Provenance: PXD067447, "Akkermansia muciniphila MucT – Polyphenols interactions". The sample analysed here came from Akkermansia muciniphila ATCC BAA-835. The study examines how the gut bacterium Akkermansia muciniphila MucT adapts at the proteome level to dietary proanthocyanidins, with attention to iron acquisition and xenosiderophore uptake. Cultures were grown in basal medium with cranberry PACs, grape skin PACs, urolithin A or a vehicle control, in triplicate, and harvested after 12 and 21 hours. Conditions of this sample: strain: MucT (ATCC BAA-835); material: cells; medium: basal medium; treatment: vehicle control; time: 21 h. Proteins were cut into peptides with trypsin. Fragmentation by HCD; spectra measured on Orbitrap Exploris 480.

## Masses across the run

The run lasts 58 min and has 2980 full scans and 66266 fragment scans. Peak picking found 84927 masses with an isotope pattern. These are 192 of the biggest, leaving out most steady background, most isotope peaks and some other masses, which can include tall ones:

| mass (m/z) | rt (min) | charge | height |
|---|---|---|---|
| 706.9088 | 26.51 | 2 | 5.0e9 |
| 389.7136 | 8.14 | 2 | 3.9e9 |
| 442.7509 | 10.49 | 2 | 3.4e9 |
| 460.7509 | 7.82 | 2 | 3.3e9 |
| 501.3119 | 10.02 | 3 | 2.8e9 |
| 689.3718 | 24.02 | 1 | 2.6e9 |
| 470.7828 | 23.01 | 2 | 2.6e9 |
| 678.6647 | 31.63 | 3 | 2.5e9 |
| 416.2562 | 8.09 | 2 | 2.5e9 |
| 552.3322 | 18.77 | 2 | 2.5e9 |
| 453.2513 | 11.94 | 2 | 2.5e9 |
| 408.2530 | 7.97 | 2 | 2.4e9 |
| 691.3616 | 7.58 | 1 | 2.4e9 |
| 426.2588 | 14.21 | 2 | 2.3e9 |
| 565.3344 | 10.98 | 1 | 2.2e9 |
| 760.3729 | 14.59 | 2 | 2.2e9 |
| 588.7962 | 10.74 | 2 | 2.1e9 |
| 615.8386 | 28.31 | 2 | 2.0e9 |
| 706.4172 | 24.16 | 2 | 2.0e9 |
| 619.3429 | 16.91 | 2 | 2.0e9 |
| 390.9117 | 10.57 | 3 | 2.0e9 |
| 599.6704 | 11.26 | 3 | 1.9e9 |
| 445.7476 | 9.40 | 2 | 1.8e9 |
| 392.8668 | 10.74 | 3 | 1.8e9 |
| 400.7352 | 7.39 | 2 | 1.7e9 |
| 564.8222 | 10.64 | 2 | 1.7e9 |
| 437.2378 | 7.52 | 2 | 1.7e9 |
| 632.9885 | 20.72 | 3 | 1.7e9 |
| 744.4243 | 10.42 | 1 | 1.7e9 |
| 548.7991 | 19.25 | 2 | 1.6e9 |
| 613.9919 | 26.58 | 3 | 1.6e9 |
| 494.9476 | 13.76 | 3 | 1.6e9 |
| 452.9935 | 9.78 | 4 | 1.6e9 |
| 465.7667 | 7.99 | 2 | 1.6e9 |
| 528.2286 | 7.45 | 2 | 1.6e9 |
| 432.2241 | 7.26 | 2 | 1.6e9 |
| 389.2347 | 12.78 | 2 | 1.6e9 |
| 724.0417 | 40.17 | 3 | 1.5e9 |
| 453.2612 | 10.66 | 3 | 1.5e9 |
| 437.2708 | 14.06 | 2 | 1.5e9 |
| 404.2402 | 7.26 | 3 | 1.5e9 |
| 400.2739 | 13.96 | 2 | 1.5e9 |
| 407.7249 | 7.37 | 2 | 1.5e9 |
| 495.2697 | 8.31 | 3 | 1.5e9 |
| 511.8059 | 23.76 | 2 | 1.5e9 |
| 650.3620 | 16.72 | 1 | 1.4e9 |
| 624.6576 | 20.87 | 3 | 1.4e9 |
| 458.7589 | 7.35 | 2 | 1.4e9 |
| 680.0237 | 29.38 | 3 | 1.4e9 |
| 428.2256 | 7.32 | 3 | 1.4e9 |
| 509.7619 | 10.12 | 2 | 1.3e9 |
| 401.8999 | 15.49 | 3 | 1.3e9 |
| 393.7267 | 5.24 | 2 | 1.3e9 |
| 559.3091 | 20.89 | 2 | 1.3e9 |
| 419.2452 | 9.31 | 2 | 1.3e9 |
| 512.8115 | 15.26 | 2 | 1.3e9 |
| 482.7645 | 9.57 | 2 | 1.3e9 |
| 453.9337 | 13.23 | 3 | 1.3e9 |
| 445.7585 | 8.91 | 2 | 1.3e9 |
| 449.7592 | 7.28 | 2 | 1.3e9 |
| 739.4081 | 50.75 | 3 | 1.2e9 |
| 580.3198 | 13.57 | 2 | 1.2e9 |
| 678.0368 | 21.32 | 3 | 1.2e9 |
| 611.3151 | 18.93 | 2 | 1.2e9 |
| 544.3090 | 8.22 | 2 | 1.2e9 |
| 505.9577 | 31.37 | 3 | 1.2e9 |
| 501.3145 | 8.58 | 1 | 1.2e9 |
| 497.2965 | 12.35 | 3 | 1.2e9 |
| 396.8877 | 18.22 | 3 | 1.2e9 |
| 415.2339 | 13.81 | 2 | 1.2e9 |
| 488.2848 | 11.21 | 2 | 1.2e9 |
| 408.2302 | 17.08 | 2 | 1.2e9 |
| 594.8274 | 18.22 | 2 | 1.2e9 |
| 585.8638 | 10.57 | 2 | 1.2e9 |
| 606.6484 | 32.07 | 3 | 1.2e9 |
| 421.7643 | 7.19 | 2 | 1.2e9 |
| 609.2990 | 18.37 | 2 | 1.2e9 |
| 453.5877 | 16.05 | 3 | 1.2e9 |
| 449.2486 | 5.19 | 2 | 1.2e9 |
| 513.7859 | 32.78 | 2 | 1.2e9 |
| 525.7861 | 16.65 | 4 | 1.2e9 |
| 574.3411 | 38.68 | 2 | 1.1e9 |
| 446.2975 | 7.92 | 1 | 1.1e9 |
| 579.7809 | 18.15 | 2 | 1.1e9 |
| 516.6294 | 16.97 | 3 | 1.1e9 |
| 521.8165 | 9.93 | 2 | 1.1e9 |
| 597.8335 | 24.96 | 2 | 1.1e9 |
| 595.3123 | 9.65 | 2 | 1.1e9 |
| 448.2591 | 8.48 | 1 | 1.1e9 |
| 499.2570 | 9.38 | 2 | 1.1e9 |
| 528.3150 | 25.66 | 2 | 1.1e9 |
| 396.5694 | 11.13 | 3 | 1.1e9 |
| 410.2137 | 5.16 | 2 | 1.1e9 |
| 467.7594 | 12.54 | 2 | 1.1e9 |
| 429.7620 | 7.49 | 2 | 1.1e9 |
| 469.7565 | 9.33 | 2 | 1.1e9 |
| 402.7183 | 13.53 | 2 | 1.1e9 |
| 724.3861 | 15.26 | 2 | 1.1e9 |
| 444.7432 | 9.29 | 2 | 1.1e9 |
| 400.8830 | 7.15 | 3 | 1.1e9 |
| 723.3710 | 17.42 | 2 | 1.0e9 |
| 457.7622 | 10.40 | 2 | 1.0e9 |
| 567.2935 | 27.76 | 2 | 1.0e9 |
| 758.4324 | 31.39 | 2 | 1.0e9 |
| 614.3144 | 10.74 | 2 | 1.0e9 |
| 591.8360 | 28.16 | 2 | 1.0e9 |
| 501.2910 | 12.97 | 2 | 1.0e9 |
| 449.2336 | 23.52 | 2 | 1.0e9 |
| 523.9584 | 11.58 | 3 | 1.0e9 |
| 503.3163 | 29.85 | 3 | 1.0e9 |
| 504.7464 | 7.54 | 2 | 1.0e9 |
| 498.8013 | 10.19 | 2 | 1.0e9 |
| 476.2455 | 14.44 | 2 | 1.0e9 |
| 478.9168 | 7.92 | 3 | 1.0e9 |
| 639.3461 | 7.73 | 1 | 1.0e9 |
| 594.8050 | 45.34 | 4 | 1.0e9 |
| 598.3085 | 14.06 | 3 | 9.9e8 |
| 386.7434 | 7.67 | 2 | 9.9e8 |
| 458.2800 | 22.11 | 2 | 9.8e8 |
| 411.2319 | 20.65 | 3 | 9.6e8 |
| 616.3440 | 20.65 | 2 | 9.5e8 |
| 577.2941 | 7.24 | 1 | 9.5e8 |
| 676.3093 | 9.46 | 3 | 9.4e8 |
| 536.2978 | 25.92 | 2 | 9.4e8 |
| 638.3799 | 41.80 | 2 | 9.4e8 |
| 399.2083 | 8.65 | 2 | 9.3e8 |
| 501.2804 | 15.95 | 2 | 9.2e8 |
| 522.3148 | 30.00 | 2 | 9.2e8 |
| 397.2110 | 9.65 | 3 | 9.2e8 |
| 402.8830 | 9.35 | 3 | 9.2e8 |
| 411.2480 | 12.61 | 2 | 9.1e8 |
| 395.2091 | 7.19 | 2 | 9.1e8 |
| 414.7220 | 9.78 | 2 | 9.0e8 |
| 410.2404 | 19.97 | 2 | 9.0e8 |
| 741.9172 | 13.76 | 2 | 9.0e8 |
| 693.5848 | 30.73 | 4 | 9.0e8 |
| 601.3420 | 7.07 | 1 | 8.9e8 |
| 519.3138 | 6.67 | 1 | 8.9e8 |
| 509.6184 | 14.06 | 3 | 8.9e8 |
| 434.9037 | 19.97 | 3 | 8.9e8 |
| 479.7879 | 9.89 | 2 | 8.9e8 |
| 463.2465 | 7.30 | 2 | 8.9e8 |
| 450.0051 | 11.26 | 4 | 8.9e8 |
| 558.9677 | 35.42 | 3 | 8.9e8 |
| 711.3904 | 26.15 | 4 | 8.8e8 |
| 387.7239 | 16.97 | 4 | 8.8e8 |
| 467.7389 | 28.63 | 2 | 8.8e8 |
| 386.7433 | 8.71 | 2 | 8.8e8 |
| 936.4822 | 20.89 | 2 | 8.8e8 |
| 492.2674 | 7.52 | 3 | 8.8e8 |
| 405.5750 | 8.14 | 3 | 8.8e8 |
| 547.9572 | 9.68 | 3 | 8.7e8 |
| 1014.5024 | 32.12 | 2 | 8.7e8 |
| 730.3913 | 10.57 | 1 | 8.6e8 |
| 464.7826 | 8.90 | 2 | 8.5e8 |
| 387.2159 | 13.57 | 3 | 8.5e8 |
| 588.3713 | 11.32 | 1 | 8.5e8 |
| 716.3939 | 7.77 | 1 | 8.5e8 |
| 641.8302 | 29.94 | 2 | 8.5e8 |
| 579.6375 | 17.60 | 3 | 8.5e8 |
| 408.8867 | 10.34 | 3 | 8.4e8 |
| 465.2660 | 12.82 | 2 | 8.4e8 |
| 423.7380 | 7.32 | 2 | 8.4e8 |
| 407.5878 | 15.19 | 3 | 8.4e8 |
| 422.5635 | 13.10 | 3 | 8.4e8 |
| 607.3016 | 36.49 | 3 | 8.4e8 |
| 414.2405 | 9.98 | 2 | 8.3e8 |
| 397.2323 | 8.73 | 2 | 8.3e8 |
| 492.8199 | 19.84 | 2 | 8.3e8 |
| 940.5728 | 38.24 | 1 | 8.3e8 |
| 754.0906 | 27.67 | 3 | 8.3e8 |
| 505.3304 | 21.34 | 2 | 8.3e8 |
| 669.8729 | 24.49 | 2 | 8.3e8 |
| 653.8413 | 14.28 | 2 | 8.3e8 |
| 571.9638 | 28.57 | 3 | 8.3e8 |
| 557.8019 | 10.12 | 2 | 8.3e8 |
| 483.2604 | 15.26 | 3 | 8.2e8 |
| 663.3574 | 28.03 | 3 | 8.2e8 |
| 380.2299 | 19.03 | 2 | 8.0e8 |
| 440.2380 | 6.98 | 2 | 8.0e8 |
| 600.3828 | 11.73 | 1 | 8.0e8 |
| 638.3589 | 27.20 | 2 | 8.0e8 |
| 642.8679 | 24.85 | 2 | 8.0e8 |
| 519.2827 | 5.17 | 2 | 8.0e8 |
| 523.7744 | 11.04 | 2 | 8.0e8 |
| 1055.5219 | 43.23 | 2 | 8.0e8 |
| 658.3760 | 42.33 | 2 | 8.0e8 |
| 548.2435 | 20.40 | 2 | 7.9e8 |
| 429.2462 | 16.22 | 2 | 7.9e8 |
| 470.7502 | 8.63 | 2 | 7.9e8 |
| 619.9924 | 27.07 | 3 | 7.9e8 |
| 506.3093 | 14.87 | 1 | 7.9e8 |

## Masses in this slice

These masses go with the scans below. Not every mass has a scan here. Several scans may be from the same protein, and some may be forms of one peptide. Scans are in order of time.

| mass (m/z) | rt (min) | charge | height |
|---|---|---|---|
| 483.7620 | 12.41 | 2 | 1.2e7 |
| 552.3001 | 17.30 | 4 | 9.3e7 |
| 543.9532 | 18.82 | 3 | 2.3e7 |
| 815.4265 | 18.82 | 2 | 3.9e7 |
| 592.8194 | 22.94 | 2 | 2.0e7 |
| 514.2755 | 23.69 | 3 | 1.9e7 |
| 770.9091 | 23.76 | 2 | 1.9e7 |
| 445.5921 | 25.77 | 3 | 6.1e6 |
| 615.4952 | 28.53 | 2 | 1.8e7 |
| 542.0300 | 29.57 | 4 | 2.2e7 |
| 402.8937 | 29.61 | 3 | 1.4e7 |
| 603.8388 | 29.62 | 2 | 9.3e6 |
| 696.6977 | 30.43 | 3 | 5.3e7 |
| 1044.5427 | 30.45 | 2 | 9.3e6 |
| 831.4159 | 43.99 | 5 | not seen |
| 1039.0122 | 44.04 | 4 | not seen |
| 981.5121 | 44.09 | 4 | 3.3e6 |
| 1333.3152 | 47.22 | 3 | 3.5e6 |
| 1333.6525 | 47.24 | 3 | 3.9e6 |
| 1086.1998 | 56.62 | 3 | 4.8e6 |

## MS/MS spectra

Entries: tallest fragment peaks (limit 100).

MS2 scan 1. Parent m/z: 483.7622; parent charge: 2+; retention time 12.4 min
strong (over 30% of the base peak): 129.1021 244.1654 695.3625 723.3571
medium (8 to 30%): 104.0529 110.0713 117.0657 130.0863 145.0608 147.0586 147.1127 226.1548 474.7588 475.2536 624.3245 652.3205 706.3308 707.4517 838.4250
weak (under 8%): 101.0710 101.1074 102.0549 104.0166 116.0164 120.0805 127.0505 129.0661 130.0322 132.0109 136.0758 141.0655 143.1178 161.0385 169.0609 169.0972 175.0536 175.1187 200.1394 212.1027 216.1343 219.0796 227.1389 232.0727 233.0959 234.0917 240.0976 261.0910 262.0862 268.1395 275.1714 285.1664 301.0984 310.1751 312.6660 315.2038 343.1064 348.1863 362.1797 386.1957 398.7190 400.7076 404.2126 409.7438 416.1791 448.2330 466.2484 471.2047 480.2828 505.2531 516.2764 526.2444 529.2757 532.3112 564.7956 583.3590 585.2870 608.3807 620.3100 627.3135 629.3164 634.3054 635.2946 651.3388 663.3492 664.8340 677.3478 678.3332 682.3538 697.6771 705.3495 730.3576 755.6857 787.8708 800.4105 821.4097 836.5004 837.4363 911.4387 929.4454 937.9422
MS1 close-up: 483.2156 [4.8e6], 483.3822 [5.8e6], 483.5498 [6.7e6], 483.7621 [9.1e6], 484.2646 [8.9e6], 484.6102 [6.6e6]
Fragment assignments:
y1 +K	147.1127
y2 +P	244.1654
y3 +A	315.2038
y6 +YGF	682.3538
b2 +QR	285.1664
b3 +Y	448.2330
b4 +G	505.2531
b5 +F	652.3205
b6 +A	723.3571
b6 2+	362.1797
y1-H2O	129.1021
y1-NH3	130.0863
y2-H2O	226.1548
y2-NH3	227.1389
b2-NH3	268.1395
b5-H2O	634.3054
b5-NH3	635.2946
b6-H2O	705.3495
b6-NH3	706.3308
a1	101.0710
a5	624.3245
a6	695.3625
p-H2O 2+	474.7588
p-NH3 2+	475.2536
K immonium	101.1074
F immonium	120.0805
Y immonium	136.0758
Candidate: QRYGFAPK
Match confidence: 0.99
From: Alpha-N-acetylglucosaminidase (Amuc_1220, B2URG0)

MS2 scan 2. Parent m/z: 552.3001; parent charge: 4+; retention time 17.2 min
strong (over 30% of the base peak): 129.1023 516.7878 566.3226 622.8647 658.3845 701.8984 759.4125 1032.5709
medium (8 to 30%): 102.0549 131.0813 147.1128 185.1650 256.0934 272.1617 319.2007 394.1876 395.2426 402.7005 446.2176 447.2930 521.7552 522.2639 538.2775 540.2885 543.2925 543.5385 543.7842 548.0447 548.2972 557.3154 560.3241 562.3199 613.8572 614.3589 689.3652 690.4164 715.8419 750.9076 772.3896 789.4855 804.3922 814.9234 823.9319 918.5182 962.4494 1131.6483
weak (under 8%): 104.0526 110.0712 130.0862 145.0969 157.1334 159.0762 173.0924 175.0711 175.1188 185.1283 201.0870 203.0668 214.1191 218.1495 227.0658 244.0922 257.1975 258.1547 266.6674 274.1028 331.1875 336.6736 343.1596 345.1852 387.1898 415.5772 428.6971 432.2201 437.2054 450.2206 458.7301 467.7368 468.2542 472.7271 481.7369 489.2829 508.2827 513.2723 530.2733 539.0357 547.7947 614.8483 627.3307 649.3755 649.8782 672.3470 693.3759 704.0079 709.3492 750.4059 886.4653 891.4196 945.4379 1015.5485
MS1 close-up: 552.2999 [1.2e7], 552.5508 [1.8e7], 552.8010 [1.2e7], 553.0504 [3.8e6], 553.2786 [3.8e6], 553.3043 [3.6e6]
Fragment assignments: none made
Candidate: no peptide assigned

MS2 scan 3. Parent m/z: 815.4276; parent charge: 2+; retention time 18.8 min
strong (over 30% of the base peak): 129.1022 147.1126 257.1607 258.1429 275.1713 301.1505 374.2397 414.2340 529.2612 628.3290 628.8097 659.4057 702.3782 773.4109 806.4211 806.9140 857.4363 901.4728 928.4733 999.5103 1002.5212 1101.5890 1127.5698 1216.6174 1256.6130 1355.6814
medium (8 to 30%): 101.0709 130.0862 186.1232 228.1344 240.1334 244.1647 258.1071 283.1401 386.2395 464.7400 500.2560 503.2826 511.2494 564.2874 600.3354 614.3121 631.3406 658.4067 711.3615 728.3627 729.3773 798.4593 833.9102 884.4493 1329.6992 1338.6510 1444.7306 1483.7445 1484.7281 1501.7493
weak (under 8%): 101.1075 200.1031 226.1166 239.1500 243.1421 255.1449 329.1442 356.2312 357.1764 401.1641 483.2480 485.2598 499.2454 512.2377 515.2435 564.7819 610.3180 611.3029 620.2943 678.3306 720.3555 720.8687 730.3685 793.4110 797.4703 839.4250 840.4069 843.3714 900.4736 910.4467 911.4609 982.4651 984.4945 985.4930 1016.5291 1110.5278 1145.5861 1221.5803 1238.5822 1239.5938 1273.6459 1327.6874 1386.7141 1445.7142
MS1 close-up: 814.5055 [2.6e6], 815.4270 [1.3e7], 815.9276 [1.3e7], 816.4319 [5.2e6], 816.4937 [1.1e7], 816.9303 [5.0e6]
Fragment assignments:
y1 +K	147.1126
y2 +Q	275.1713
y3 +V	374.2397
y4 +E	503.2826
y5 +Q	631.3406
y6 +A	702.3782
y7 +A	773.4109
y8 +Q	901.4728
y9 +T	1002.5212
y10 +V	1101.5890
y11 +D	1216.6174
y12 +I	1329.6992
y13 +D	1444.7306
y14 +G	1501.7493
b2 +KG	186.1232
b3 +D	301.1505
b4 +I	414.2340
b5 +D	529.2612
b6 +V	628.3290
b7 +T	729.3773
b8 +Q	857.4363
b9 +A	928.4733
b9 2+	464.7400
b10 +A	999.5103
b10 2+	500.2560
b11 +Q	1127.5698
b11 2+	564.2874
b12 +E	1256.6130
b12 2+	628.8097
b13 +V	1355.6814
b14 +Q	1483.7445
y1-H2O	129.1022
y1-NH3	130.0862
y2-H2O	257.1607
y2-NH3	258.1429
y3-H2O	356.2312
y5-NH3	614.3121
y8-NH3	884.4493
y9-NH3	985.4930
y14-NH3	1484.7281
b3-H2O	283.1401
b5-H2O	511.2494
b5-NH3	512.2377
b6-H2O	610.3180
b6-NH3	611.3029
b7-H2O	711.3615
b8-H2O	839.4250
b8-NH3	840.4069
b12-NH3	1239.5938
b12-NH3 2+	620.2943
b13-NH3	1338.6510
a1	101.1075
a4	386.2395
a6	600.3354
a9	900.4736
a13	1327.6874
p-H2O 2+	806.4211
p-NH3 2+	806.9140
int(QA)	200.1031
int(VQ)	228.1344
int(QE)	258.1071
int(AQE)	329.1442
int(QEV)	357.1764
int(GDID)	401.1641
Q immonium	101.0709
Candidate: KGDIDVTQAAQEVQK
Match confidence: 0.99
From: Alpha-N-acetylglucosaminidase (Amuc_1220, B2URG0)

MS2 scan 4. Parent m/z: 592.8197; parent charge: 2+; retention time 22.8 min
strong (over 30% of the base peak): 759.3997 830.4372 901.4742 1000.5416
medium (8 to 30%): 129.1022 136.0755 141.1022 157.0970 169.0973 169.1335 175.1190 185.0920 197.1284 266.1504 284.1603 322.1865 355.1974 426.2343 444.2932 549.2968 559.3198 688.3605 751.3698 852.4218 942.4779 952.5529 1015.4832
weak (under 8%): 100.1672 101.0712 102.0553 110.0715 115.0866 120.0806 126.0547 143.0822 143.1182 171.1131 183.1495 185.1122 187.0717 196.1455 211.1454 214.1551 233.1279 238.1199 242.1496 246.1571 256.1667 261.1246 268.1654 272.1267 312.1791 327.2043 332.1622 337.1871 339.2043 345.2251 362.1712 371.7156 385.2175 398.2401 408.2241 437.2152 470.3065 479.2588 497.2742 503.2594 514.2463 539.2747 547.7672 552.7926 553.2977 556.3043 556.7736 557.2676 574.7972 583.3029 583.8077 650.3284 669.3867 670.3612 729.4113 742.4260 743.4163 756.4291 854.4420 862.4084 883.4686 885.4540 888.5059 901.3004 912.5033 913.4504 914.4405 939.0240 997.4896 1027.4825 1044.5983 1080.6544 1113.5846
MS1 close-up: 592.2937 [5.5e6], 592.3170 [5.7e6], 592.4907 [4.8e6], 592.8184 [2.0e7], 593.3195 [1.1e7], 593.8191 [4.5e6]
Fragment assignments:
y1 +R	175.1190
y2 +A	246.1571
y3 +V	345.2251
y4 +V	444.2932
y5 +D	559.3198
y6 +E	688.3605
y7 +A	759.3997
y8 +A	830.4372
y9 +A	901.4742
y10 +V	1000.5416
y11 2+ +P	549.2968
b2 +SP	185.0920
b3 +V	284.1603
b4 +A	355.1974
b5 +A	426.2343
b6 +A	497.2742
y9-H2O	883.4686
b3-H2O	266.1504
b4-H2O	337.1871
b5-H2O	408.2241
b6-H2O	479.2588
a2	157.0970
a3	256.1667
a4	327.2043
a5	398.2401
p-H2O 2+	583.8077
int(AA-CO)	115.0866
int(AA)	143.0822
int(VA-CO)	143.1182
int(PV-CO)	169.1335
int(VA)	171.1131
int(PV)	197.1284
int(VAA)	242.1496
int(PVA)	268.1654
int(AAE)	272.1267
int(PVAA)	339.2043
E immonium	102.0553
Candidate: SPVAAAEDVVAR
Match confidence: 0.99
From: Alpha-N-acetylglucosaminidase (Amuc_1220, B2URG0)
Probably mixed in: APYTTNVDFR [z=2] - b2 169.0973, y2 322.1865, b3 332.1622, y3 437.2152, y5 650.3284, y6 751.3698, y7 852.4218, y8 1015.4832

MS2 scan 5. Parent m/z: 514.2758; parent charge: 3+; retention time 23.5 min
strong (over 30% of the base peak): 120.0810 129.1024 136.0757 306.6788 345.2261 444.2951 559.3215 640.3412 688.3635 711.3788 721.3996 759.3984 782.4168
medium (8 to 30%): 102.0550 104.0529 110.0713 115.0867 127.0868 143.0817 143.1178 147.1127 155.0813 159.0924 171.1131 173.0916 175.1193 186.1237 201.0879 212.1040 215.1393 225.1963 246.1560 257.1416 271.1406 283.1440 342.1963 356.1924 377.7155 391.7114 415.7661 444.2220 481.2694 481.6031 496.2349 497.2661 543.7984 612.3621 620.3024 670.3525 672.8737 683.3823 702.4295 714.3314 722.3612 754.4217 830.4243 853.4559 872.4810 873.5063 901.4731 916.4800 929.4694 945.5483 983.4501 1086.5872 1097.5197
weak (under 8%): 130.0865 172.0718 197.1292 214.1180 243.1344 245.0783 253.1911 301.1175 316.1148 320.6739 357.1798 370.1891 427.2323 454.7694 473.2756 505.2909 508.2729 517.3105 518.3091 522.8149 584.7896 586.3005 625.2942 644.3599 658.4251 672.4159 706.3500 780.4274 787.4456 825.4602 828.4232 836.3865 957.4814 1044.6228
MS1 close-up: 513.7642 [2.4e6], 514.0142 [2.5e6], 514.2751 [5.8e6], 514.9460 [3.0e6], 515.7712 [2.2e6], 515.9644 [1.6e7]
Against scan 4, the neutral mass is about 356.18 Da heavier. Recurring here: that scan's y1, y2, y3, y4, y5, y6, y7 and y9. Moved by the same mass: scan 4's b3 to 640.3412 (b6 here), b4 to 711.3788 (b7 here), b5 to 782.4168 (b8 here), b6 to 853.4559 (b9 here).
Fragment assignments:
y1 +R	175.1193
y2 +A	246.1560
y3 +V	345.2261
y4 +V	444.2951
y5 +D	559.3215
y6 +E	688.3635
y7 +A	759.3984
y9 +AA	901.4731
b2 +AE	201.0879
b4 +RS	444.2220
b5 2+ +P	271.1406
b6 +V	640.3412
b6 2+	320.6739
b7 +A	711.3788
b7 2+	356.1924
b8 +A	782.4168
b8 2+	391.7114
b9 +A	853.4559
b9 2+	427.2323
b11 +ED	1097.5197
y6-H2O	670.3525
a2	173.0916
a7	683.3823
a8	754.4217
a9	825.4602
p-H2O 3+	508.2729
int(AA-CO)	115.0867
int(AA)	143.0817
int(VA-CO)	143.1178
int(VA)	171.1131
int(PV)	197.1292
int(AAA)	214.1180
int(ED)	245.0783
int(AED)	316.1148
E immonium	102.0550
Candidate: AERSPVAAAEDVVAR
Match confidence: 0.99
From: Alpha-N-acetylglucosaminidase (Amuc_1220, B2URG0)

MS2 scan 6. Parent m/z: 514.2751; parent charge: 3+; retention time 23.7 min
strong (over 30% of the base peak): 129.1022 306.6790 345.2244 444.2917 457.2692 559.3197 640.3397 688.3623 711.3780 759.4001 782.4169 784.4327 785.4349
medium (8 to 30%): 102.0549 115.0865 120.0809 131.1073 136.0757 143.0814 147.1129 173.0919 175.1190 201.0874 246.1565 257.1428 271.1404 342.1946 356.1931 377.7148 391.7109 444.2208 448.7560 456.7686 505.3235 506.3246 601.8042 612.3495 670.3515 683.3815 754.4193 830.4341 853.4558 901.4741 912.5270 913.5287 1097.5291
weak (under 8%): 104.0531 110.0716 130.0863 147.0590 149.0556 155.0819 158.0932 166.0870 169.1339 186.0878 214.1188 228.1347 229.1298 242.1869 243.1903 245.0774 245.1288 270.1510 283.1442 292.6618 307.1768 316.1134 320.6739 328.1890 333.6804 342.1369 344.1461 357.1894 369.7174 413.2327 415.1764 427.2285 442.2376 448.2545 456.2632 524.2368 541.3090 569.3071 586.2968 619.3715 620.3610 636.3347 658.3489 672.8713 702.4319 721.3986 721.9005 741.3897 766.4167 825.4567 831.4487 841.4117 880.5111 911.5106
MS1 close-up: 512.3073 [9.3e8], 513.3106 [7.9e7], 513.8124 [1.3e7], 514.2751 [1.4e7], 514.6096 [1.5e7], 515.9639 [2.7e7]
The same precursor as scan 5 and at about the same time. Shared peaks include scan 5's y1, y2, y3, y4, y5, y6, y7 and y9.
Fragment assignments:
y1 +R	175.1190
y2 +A	246.1565
y3 +V	345.2244
y4 +V	444.2917
y5 +D	559.3197
y6 +E	688.3623
y7 +A	759.4001
y8 +A	830.4341
y9 +A	901.4741
b2 +AE	201.0874
b3 +R	357.1894
b4 +S	444.2208
b5 2+ +P	271.1404
b6 +V	640.3397
b6 2+	320.6739
b7 +A	711.3780
b7 2+	356.1931
b8 +A	782.4169
b8 2+	391.7109
b9 +A	853.4558
b9 2+	427.2285
b11 +ED	1097.5291
y1-NH3	158.0932
y2-NH3	229.1298
y5-H2O	541.3090
y6-H2O	670.3515
y7-H2O	741.3897
y9-H2O 2+	442.2376
a2	173.0919
a6	612.3495
a7	683.3815
a8	754.4193
a9	825.4567
int(AA-CO)	115.0865
int(AA)	143.0814
int(AAA)	214.1188
int(ED)	245.0774
int(AED)	316.1134
int(EDV)	344.1461
E immonium	102.0549
Candidate: AERSPVAAAEDVVAR
Match confidence: 0.99
From: Alpha-N-acetylglucosaminidase (Amuc_1220, B2URG0)

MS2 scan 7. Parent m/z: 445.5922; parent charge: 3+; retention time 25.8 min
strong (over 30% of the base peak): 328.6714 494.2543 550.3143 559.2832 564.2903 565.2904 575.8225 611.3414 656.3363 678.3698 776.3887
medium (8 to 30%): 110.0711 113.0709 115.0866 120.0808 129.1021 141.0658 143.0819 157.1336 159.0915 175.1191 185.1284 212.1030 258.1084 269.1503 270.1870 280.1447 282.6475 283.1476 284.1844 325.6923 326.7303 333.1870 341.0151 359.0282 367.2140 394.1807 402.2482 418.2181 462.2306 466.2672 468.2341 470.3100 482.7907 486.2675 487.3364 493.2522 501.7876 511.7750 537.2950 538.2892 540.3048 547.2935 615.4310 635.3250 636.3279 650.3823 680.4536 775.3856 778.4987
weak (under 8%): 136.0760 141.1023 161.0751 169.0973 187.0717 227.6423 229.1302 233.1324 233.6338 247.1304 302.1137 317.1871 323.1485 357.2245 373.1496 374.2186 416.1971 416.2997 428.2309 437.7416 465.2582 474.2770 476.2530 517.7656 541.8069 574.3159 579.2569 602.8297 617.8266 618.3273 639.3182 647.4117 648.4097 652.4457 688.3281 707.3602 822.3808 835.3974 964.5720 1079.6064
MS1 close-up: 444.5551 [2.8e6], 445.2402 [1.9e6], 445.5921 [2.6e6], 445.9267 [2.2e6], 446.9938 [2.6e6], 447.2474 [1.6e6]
Fragment assignments:
y3 +LRK	416.2997
y4 +A	487.3364
y5 +K	615.4310
y6 +Y	778.4987
y7 +W	964.5720
y7 2+	482.7907
y8 +D	1079.6064
y8 2+	540.3048
y9 2+ +A	575.8225
y10 2+ +A	611.3414
b2 +LA	185.1284
y1-H2O	129.1021
y4-NH3	470.3100
y7-NH3 2+	474.2770
y10-NH3 2+	602.8297
a2	157.1336
int(AAD)	258.1084
int(ADW)	373.1496
Y immonium	136.0760
W immonium	159.0915
Candidate: LAADWYKALRK
Match confidence: 0.99
From: Alpha-N-acetylglucosaminidase (Amuc_1220, B2URG0)

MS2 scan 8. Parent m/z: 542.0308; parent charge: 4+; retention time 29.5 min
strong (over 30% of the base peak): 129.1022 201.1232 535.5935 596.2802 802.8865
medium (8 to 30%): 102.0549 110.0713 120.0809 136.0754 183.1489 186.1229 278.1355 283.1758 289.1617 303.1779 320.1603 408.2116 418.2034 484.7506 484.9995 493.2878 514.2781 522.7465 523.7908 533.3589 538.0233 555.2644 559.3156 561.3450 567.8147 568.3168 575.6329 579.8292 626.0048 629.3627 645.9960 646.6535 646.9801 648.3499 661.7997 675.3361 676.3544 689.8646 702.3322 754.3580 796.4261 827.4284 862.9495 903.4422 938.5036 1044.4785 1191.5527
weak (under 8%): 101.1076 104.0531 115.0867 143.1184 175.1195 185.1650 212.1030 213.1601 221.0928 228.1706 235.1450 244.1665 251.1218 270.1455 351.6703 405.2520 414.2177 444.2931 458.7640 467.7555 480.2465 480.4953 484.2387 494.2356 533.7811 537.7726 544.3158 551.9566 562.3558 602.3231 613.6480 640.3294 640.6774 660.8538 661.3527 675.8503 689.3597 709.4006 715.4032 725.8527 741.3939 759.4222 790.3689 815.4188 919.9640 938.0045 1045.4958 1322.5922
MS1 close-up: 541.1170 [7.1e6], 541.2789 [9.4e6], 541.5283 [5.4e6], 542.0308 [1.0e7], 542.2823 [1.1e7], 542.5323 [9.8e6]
Fragment assignments:
y1 +R	175.1195
y3 +GG	289.1617
y4 +E	418.2034
y5 +H	555.2644
y5 2+	278.1355
y6 +F	702.3322
y6 2+	351.6703
y7 +L	815.4188
y7 2+	408.2116
y9 2+ +GD	494.2356
y10 +G	1044.4785
y10 2+	522.7465
y11 +F	1191.5527
y11 2+	596.2802
y12 +M	1322.5922
y12 2+	661.7997
y13 2+ +K	725.8527
y13 3+	484.2387
y14 2+ +G	754.3580
y15 2+ +P	802.8865
y15 3+	535.5935
y18 3+ +YGI	646.6535
b2 +KV	228.1706
b5 +YGI	561.3450
b13 2+	675.8503
b5-NH3	544.3158
a1	101.1076
p-NH3 4+	537.7726
int(GK)	186.1229
int(YG)	221.0928
int(PGK)	283.1758
int(VYG)	320.1603
int(PGKM)	414.2177
E immonium	102.0549
M immonium	104.0531
H immonium	110.0713
F immonium	120.0809
Y immonium	136.0754
p-NH3 4+ M+1	538.0233
b13 2+ M+1	676.3544
Candidate: KVYGIPGKMFGGDLFHEGGR
Match confidence: 0.99
From: Alpha-N-acetylglucosaminidase (Amuc_1220, B2URG0)

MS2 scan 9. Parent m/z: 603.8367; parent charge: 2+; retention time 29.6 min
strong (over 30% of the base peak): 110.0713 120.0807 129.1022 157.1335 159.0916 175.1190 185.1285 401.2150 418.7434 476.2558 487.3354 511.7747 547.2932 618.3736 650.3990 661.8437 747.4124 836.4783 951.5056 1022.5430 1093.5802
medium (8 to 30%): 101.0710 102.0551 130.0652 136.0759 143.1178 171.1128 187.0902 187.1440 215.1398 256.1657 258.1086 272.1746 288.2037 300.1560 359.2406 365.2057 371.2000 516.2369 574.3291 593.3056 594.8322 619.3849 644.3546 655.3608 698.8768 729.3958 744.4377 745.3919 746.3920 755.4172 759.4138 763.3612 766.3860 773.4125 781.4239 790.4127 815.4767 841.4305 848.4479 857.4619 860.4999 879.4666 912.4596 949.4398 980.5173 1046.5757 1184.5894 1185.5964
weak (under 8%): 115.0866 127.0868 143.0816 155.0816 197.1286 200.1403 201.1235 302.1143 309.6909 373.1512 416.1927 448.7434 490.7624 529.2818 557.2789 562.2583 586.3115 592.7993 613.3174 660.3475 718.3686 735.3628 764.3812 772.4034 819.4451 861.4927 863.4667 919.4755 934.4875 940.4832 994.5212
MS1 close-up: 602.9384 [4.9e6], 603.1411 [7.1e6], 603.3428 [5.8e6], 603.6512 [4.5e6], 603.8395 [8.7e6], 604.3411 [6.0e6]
Against scan 7, this peptide measures about 128.10 Da lighter. Recurring here: that scan's b2. Moved by the same mass: that scan's y3 to 288.2037 (y2 here), y4 to 359.2406 (y3 here), y5 to 487.3354 (y4 here), y6 to 650.3990 (y5 here), y7 to 836.4783 (y6 here).
Fragment assignments:
y1 +R	175.1190
y2 +L	288.2037
y3 +A	359.2406
y4 +K	487.3354
y5 +Y	650.3990
y6 +W	836.4783
y6 2+	418.7434
y7 +D	951.5056
y7 2+	476.2558
y8 +A	1022.5430
y8 2+	511.7747
y9 +A	1093.5802
y9 2+	547.2932
b2 +LA	185.1285
b3 +A	256.1657
b8	919.4755
y6-NH3	819.4451
y7-NH3	934.4875
a2	157.1335
p-H2O 2+	594.8322
int(AA-CO)	115.0866
int(AA)	143.0816
int(KA)	200.1403
int(AAD)	258.1086
int(DW)	302.1143
int(ADW)	373.1512
Y immonium	136.0759
W immonium	159.0916
Candidate: LAADWYKALR
Match confidence: 0.99
From: Alpha-N-acetylglucosaminidase (Amuc_1220, B2URG0)
Probably mixed in: FKDGDTVWIEPFRAK [z=3] - y5 618.3736, y6 747.4124, b7 763.3612, y7 860.4999, b8 949.4398, y8 1046.5757

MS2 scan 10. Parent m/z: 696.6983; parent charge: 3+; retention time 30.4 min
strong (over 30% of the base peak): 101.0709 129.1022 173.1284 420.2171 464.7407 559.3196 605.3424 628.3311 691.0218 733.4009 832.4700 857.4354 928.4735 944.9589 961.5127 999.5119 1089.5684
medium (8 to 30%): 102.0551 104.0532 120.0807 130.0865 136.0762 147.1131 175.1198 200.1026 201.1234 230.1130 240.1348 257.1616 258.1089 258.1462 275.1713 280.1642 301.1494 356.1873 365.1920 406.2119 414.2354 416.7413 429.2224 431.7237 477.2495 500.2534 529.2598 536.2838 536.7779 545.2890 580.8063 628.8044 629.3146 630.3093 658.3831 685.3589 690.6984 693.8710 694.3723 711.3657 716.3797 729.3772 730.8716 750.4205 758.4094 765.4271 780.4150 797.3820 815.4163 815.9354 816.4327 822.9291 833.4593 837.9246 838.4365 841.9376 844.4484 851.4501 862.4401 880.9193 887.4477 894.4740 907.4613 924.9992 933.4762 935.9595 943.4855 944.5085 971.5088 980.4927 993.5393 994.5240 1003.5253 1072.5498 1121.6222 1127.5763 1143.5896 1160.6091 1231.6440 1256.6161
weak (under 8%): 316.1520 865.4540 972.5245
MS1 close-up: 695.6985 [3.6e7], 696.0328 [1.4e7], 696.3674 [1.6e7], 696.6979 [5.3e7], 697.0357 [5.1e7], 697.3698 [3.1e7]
Relative to scan 3, this peptide measures about 458.23 Da heavier. Recurring here: that scan's b9 2+, b10, b10 2+, b11, b12, b12 2+, y1 and y2. Moved by the same mass: scan 3's y3 to 832.4700 (y7 here), y4 to 961.5127 (y8 here), y5 to 1089.5684 (y9 here), y6 to 1160.6091 (y10 here), y7 to 1231.6440 (y11 here).
Fragment assignments:
y1 +K	147.1131
y2 +Q	275.1713
y3 +M	406.2119
y4 +A	477.2495
y5 +K	605.3424
y6 +Q	733.4009
y7 +V	832.4700
y7 2+	416.7413
y8 +E	961.5127
y9 +Q	1089.5684
y9 2+	545.2890
y10 +A	1160.6091
y10 2+	580.8063
y11 +A	1231.6440
y13 2+ +TQ	730.8716
y14 2+ +V	780.4150
y15 2+ +D	837.9246
y16 2+ +I	894.4740
y18 2+ +GD	980.4927
b3 +KGD	301.1494
b4 +I	414.2354
b5 +D	529.2598
b6 +V	628.3311
b7 +T	729.3772
b7 2+	365.1920
b8 +Q	857.4354
b8 2+	429.2224
b9 +A	928.4735
b9 2+	464.7407
b10 +A	999.5119
b10 2+	500.2534
b11 +Q	1127.5763
b12 +E	1256.6161
b12 2+	628.8044
b16 2+	841.9376
b17 2+ +M	907.4613
y1-H2O	129.1022
y1-NH3	130.0865
y2-H2O	257.1616
y2-NH3	258.1462
y6-NH3	716.3797
y9-NH3	1072.5498
y9-H2O 2+	536.2838
y9-NH3 2+	536.7779
y10-NH3	1143.5896
b7-H2O	711.3657
b7-H2O 2+	356.1873
b8-H2O 2+	420.2171
a10	971.5088
p-H2O 3+	690.6984
p-NH3 3+	691.0218
int(VT-CO)	173.1284
int(QA)	200.1026
int(VT)	201.1234
int(TQ)	230.1130
int(QE)	258.1089
int(DVT)	316.1520
Q immonium	101.0709
E immonium	102.0551
M immonium	104.0532
Candidate: KGDIDVTQAAQEVQKAMQK
Match confidence: 0.99
From: Alpha-N-acetylglucosaminidase (Amuc_1220, B2URG0)
Probably mixed in: ARLTYQEAFAMLKGNDKGEVPSTVR [z=4] - y1 175.1198, y5 559.3196, y6 658.3831, y8 844.4484, b7 862.4401, b8 933.4762

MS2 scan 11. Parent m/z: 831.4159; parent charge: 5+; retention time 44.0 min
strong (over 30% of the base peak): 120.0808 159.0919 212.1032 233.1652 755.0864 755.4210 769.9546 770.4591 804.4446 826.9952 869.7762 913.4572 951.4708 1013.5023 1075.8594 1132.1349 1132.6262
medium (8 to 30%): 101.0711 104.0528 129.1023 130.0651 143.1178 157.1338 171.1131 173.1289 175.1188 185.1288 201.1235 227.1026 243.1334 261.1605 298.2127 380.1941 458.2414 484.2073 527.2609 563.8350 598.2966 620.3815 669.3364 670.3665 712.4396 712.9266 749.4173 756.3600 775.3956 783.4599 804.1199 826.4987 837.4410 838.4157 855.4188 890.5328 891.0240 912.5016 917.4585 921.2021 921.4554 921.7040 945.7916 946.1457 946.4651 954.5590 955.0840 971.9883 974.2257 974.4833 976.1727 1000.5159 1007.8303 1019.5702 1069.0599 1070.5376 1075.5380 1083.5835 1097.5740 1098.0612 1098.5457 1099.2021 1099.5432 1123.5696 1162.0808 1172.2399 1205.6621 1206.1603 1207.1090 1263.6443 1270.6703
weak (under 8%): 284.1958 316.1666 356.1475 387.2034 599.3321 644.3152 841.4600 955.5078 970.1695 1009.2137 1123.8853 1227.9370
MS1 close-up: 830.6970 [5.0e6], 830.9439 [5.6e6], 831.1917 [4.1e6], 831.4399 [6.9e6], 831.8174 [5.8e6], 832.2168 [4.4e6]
Fragment assignments:
y1 +R	175.1188
y14 2+	838.4157
y17 2+ +GPL	971.9883
y18 2+ +G	1000.5159
y19 2+ +H	1069.0599
y20 2+ +G	1097.5740
y21 2+ +E	1162.0808
y24 3+ +GNL	869.7762
y25 3+ +M	913.4572
y26 3+ +N	951.4708
y27 3+ +W	1013.5023
y28 3+ +W	1075.5380
y29 3+ +A	1099.2021
y33 3+	1227.9370
b2 +FI	261.1605
b10-NH3	1098.5457
a2	233.1652
int(GGP)	212.1032
int(PAF)	316.1666
int(PNPA)	380.1941
int(PAFA)	387.2034
int(PAFAA)	458.2414
int(PNPAF)	527.2609
Q immonium	101.0711
M immonium	104.0528
F immonium	120.0808
W immonium	159.0919
y29 3+ M+1	1099.5432
Candidate: FIPNPAFAAWWNMGNLEGHGGPLSQQQINKMAQMGRR
Match confidence: 0.90
From: Alpha-N-acetylglucosaminidase (Amuc_1220, B2URG0)

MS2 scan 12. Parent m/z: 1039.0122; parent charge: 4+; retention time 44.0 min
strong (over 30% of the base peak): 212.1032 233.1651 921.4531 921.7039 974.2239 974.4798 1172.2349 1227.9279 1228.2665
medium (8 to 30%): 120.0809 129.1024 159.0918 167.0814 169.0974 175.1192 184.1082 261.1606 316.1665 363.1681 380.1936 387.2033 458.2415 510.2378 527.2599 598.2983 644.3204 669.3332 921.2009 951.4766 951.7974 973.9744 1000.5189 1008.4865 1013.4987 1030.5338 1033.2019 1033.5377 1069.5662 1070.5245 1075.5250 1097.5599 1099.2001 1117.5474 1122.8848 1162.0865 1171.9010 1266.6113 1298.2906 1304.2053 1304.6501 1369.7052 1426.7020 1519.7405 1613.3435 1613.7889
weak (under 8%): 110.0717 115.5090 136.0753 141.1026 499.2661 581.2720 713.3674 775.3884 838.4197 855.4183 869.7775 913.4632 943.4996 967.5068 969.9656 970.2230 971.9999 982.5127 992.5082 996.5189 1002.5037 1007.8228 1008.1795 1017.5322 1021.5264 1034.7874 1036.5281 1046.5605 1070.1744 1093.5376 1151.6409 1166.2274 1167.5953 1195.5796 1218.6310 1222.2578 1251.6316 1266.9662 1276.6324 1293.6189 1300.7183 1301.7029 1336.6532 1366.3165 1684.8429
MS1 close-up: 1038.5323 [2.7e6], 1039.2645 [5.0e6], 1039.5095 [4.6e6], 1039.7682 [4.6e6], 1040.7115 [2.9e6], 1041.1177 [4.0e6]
The same neutral mass as scan 11, at another charge and at about the same time. The peaks in common include scan 11's y21 2+, y24 3+, y25 3+, y26 3+, y27 3+, y28 3+, y29 3+ and y33 3+.
Fragment assignments:
y1 +R	175.1192
y14 2+	838.4197
y16 2+ +PL	943.4996
y17 2+ +G	971.9999
y18 2+ +G	1000.5189
y20 2+ +GH	1097.5599
y21 2+ +E	1162.0865
y22 2+ +L	1218.6310
y24 3+ +GN	869.7775
y25 3+ +M	913.4632
y26 2+ +N	1426.7020
y26 3+	951.4766
y27 2+ +W	1519.7405
y27 3+	1013.4987
y28 3+ +W	1075.5250
y29 3+ +A	1099.2001
y30 3+ +A	1122.8848
y31 3+ +F	1171.9010
y32 3+ +A	1195.5796
y33 3+ +P	1227.9279
y35 3+ +PN	1298.2906
y35 4+	973.9744
b2 +FI	261.1606
a2	233.1651
int(GGP)	212.1032
int(PAF)	316.1665
int(PNPA)	380.1936
int(PAFA)	387.2033
int(PAFAA)	458.2415
int(PNPAF)	527.2599
int(PNPAFA)	598.2983
int(PAFAAW)	644.3204
H immonium	110.0717
F immonium	120.0809
W immonium	159.0918
y35 4+ M+1	974.2239
y35 4+ M+2	974.4798
y31 3+ M+1	1172.2349
y33 3+ M+1	1228.2665
Candidate: FIPNPAFAAWWNMGNLEGHGGPLSQQQINKMAQMGRR
Match confidence: 0.99
From: Alpha-N-acetylglucosaminidase (Amuc_1220, B2URG0)

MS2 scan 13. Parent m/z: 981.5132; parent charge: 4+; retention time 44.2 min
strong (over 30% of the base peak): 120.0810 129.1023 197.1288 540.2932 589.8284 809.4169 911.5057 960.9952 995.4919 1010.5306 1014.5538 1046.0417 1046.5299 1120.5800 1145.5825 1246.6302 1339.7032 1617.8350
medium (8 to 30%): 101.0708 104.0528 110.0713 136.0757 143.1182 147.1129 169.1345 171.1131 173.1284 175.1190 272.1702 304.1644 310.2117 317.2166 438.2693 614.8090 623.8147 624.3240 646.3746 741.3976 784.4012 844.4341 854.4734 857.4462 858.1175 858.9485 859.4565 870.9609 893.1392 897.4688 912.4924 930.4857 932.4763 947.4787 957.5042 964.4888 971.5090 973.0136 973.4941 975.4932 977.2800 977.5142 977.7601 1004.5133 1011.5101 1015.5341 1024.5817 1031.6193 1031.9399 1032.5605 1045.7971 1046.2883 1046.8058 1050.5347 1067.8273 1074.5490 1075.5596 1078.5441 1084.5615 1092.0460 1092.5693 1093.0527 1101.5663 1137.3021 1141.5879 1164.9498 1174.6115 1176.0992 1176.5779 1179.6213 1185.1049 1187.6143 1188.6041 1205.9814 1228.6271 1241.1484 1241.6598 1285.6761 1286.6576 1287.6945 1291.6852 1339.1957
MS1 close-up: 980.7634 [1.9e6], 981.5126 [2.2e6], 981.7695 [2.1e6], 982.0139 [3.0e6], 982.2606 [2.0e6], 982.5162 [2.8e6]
Fragment assignments:
y1 +K	147.1129
y3 +GL	317.2166
y14	1617.8350
y14 2+	809.4169
y15 2+ +V	858.9485
y16 2+ +F	932.4763
y17 2+ +G	960.9952
y18 2+ +V	1010.5306
y19 2+ +Y	1092.0460
y20 2+ +G	1120.5800
y22 2+ +LQ	1241.1484
y24 2+ +PV	1339.1957
y24 3+	893.1392
b7	844.4341
b8 +L	957.5042
b9 +G	1014.5538
b10 +M	1145.5825
b11 +T	1246.6302
b11 2+	623.8147
b16 2+	870.9609
y1-H2O	129.1023
y21-NH3 2+	1176.0992
b11-H2O	1228.6271
b11-H2O 2+	614.8090
int(VGF)	304.1644
int(PVL)	310.2117
int(PVLQ)	438.2693
Q immonium	101.0708
M immonium	104.0528
F immonium	120.0810
Y immonium	136.0757
y15 2+ M+1	859.4565
y22 2+ M+1	1241.6598
y24 2+ M+1	1339.7032
Candidate: IVSRMEQLGMTPVLQGYVGFVPSDFQENVRIDGLK
Match confidence: 0.90
From: Alpha-N-acetylglucosaminidase (Amuc_1220, B2URG0)

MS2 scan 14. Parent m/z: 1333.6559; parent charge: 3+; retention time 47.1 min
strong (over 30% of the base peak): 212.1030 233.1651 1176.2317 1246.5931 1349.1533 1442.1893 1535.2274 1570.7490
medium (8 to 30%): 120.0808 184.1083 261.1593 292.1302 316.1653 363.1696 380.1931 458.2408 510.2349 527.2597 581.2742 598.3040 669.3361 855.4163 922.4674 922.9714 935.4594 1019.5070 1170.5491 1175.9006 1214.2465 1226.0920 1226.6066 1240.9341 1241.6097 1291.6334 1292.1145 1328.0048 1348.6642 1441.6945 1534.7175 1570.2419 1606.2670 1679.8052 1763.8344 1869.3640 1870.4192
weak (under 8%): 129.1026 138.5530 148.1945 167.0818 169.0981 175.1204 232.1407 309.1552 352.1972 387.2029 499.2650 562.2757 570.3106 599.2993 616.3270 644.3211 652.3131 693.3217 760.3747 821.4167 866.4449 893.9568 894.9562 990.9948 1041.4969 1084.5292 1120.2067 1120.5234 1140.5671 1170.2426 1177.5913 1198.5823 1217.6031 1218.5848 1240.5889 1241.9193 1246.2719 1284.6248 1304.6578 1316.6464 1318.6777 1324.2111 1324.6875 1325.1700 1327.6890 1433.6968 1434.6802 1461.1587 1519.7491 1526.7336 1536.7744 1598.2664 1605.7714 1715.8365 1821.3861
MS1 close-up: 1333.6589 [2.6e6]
Fragment assignments:
y1 +R	175.1204
y2 +G	232.1407
y5 +AQM	562.2757
y6 +M	693.3217
y7 +K	821.4167
y8 +N	935.4594
y11 +QQI	1304.6578
y13 +SQ	1519.7491
y13 2+	760.3747
y16 2+ +GPL	893.9568
y17 2+ +G	922.4674
y18 2+ +H	990.9948
y19 2+ +G	1019.5070
y21 2+ +LE	1140.5671
y23 2+ +GN[Deamidated]	1226.6066
y24 2+ +M	1292.1145
y25 2+ +N	1349.1533
y26 2+ +W	1442.1893
y27 2+ +W	1535.2274
y28 2+ +A	1570.7490
y29 2+ +A	1606.2670
y30 2+ +F	1679.8052
y32 2+ +PA	1763.8344
y33 3+ +N	1214.2465
y34 2+ +P	1869.3640
y34 3+	1246.5931
b2 +FI	261.1593
y11-NH3 2+	644.3211
y23-H2O 2+	1217.6031
b11-NH3	1284.6248
a2	233.1651
int(GGP)	212.1030
int(PNP)	309.1552
int(PAF)	316.1653
int(PNPA)	380.1931
int(PAFA)	387.2029
int(PAFAA)	458.2408
int(PNPAF)	527.2597
F immonium	120.0808
y17 2+ M+1	922.9714
Candidate: FIPNPAFAAWWNMGN[Deamidated]LEGHGGPLSQQQINKMAQMGR at M+1
Match confidence: 0.75
Lower-ranked matches: FIPNPAFAAWWN[Deamidated]MGNLEGHGGPLSQQQINKMAQMGR at M+1 (prob. 0.10)
From: Alpha-N-acetylglucosaminidase (Amuc_1220, B2URG0)

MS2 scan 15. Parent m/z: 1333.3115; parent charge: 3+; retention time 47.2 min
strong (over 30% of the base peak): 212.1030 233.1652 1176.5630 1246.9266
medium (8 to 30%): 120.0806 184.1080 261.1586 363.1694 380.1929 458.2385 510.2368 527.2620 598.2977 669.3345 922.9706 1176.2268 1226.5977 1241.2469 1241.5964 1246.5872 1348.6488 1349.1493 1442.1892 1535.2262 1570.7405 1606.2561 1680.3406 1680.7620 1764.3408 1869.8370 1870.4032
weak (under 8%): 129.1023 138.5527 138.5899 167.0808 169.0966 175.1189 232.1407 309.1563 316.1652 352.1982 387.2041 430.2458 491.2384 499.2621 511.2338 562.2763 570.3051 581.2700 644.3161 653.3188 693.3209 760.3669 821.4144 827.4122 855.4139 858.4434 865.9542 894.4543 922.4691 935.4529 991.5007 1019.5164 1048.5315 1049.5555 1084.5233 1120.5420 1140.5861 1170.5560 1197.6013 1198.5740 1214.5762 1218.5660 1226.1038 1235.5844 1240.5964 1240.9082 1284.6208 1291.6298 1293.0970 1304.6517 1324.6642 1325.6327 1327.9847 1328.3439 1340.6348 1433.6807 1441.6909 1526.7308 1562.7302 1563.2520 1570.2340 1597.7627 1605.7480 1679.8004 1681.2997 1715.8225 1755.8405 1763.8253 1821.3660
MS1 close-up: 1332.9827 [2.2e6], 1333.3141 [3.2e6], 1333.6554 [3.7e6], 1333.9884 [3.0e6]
Fragment assignments:
y1 +R	175.1189
y2 +G	232.1407
y4 +QM	491.2384
y5 +A	562.2763
y6 +M	693.3209
y7 +K	821.4144
y11 2+	653.3188
y12 +Q	1433.6807
y15 2+ +PLS	865.9542
y16 2+ +G	894.4543
y17 2+ +G	922.9706
y18 2+ +H	991.5007
y20 2+ +EG	1084.5233
y23 2+ +GNL	1226.5977
y25 2+ +NM	1349.1493
y26 2+ +W	1442.1892
y27 2+ +W	1535.2262
y28 2+ +A	1570.7405
y29 2+ +A	1606.2561
y30 2+ +F	1679.8004
y32 2+ +PA	1763.8253
y34 3+ +PN	1246.5872
b2 +FI	261.1586
b8	858.4434
y11-H2O 2+	644.3161
y25-NH3 2+	1340.6348
y27-NH3 2+	1526.7308
y29-NH3 2+	1597.7627
b11-NH3	1284.6208
a2	233.1652
int(GGP)	212.1030
int(PNP)	309.1563
int(PAF)	316.1652
int(PNPA)	380.1929
int(PAFA)	387.2041
int(PAFAA)	458.2385
int(PNPAF)	527.2620
int(PNPAFA)	598.2977
F immonium	120.0806
y32 2+ M+1	1764.3408
Candidate: FIPNPAFAAWWNMGNLEGHGGPLSQQQIDKMAQMGR
Match confidence: 0.98
From: Alpha-N-acetylglucosaminidase (Amuc_1220, B2URG0) (or a close relative)

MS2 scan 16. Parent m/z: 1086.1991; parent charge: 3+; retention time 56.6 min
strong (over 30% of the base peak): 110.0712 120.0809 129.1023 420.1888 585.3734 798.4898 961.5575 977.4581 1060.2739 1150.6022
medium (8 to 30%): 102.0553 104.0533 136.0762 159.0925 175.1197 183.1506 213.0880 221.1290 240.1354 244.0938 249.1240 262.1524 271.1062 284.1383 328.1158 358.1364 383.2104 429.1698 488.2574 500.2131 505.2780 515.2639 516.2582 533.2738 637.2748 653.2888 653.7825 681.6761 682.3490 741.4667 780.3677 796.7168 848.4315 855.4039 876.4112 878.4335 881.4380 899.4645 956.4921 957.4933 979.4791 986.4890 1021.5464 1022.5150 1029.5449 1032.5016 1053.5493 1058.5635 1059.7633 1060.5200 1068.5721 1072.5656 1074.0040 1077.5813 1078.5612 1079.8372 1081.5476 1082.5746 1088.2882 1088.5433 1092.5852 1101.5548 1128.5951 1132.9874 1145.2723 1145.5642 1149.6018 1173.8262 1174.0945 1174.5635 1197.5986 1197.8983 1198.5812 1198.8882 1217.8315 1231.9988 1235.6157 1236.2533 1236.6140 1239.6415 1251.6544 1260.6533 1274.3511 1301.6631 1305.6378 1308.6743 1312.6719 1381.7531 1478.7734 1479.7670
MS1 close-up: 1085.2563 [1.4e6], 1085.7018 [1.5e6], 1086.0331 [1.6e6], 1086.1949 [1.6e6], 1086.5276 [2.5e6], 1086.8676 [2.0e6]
Fragment assignments:
y1 +R	175.1197
y2 +S	262.1524
y5 +PLL	585.3734
y7 +GV	741.4667
y8 +G	798.4898
y9 +Y	961.5575
y10 +M	1092.5852
y11 +G	1149.6018
b2 +TF	249.1240
b4 +NG	420.1888
b5 +I	533.2738
b9	1101.5548
b5-H2O	515.2639
a2	221.1290
a5	505.2780
int(PWV)	383.2104
E immonium	102.0553
M immonium	104.0533
F immonium	120.0809
Y immonium	136.0762
W immonium	159.0925
y11 M+1	1150.6022
Candidate: TFNGIPWVWCELANFGGNTGMYGGVPLLSR
Match confidence: 0.90
From: Alpha-N-acetylglucosaminidase (Amuc_1220, B2URG0)

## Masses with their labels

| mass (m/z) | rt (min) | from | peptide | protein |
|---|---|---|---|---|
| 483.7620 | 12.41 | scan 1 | QRYGFAPK | Alpha-N-acetylglucosaminidase (B2URG0) |
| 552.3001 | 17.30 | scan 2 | unknown | - |
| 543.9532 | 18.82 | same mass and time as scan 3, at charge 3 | KGDIDVTQAAQEVQK | Alpha-N-acetylglucosaminidase (B2URG0) |
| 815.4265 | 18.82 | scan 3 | KGDIDVTQAAQEVQK | Alpha-N-acetylglucosaminidase (B2URG0) |
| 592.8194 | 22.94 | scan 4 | SPVAAAEDVVAR | Alpha-N-acetylglucosaminidase (B2URG0) |
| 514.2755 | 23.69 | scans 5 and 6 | AERSPVAAAEDVVAR | Alpha-N-acetylglucosaminidase (B2URG0) |
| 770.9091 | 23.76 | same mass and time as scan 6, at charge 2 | AERSPVAAAEDVVAR | Alpha-N-acetylglucosaminidase (B2URG0) |
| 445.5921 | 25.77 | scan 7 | LAADWYKALRK | Alpha-N-acetylglucosaminidase (B2URG0) |
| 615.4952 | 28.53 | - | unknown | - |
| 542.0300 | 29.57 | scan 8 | KVYGIPGKMFGGDLFHEGGR | Alpha-N-acetylglucosaminidase (B2URG0) |
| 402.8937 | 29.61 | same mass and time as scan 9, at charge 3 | LAADWYKALR | Alpha-N-acetylglucosaminidase (B2URG0) |
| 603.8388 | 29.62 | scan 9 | LAADWYKALR | Alpha-N-acetylglucosaminidase (B2URG0) |
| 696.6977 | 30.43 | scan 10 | KGDIDVTQAAQEVQKAMQK | Alpha-N-acetylglucosaminidase (B2URG0) |
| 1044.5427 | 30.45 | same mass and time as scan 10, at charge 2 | KGDIDVTQAAQEVQKAMQK | Alpha-N-acetylglucosaminidase (B2URG0) |
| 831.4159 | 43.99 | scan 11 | FIPNPAFAAWWNMGNLEGHGGPLSQQQINKMAQMGRR | Alpha-N-acetylglucosaminidase (B2URG0) |
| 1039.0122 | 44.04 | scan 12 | FIPNPAFAAWWNMGNLEGHGGPLSQQQINKMAQMGRR | Alpha-N-acetylglucosaminidase (B2URG0) |
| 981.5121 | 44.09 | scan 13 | IVSRMEQLGMTPVLQGYVGFVPSDFQENVRIDGLK | Alpha-N-acetylglucosaminidase (B2URG0) |
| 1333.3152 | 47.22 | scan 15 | FIPNPAFAAWWNMGNLEGHGGPLSQQQIDKMAQMGR | Alpha-N-acetylglucosaminidase (B2URG0) (or a close relative) |
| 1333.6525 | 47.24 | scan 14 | FIPNPAFAAWWNMGN[Deamidated]LEGHGGPLSQQQINKMAQMGR at M+1 (uncertain) | Alpha-N-acetylglucosaminidase (B2URG0) |
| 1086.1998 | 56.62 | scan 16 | TFNGIPWVWCELANFGGNTGMYGGVPLLSR | Alpha-N-acetylglucosaminidase (B2URG0) |

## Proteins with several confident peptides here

- Scans 1, 3, 4, 5, 6, 7, 8, 9, 10, 11, 12, 13, 14, 15 and 16: 13 peptides of Alpha-N-acetylglucosaminidase (Amuc_1220, B2URG0). These scans cover residues 25-39, 186-257, 283-331, 378-407 and 462-469 of its 852 residues. 1 of the peptides could also come from a close relative.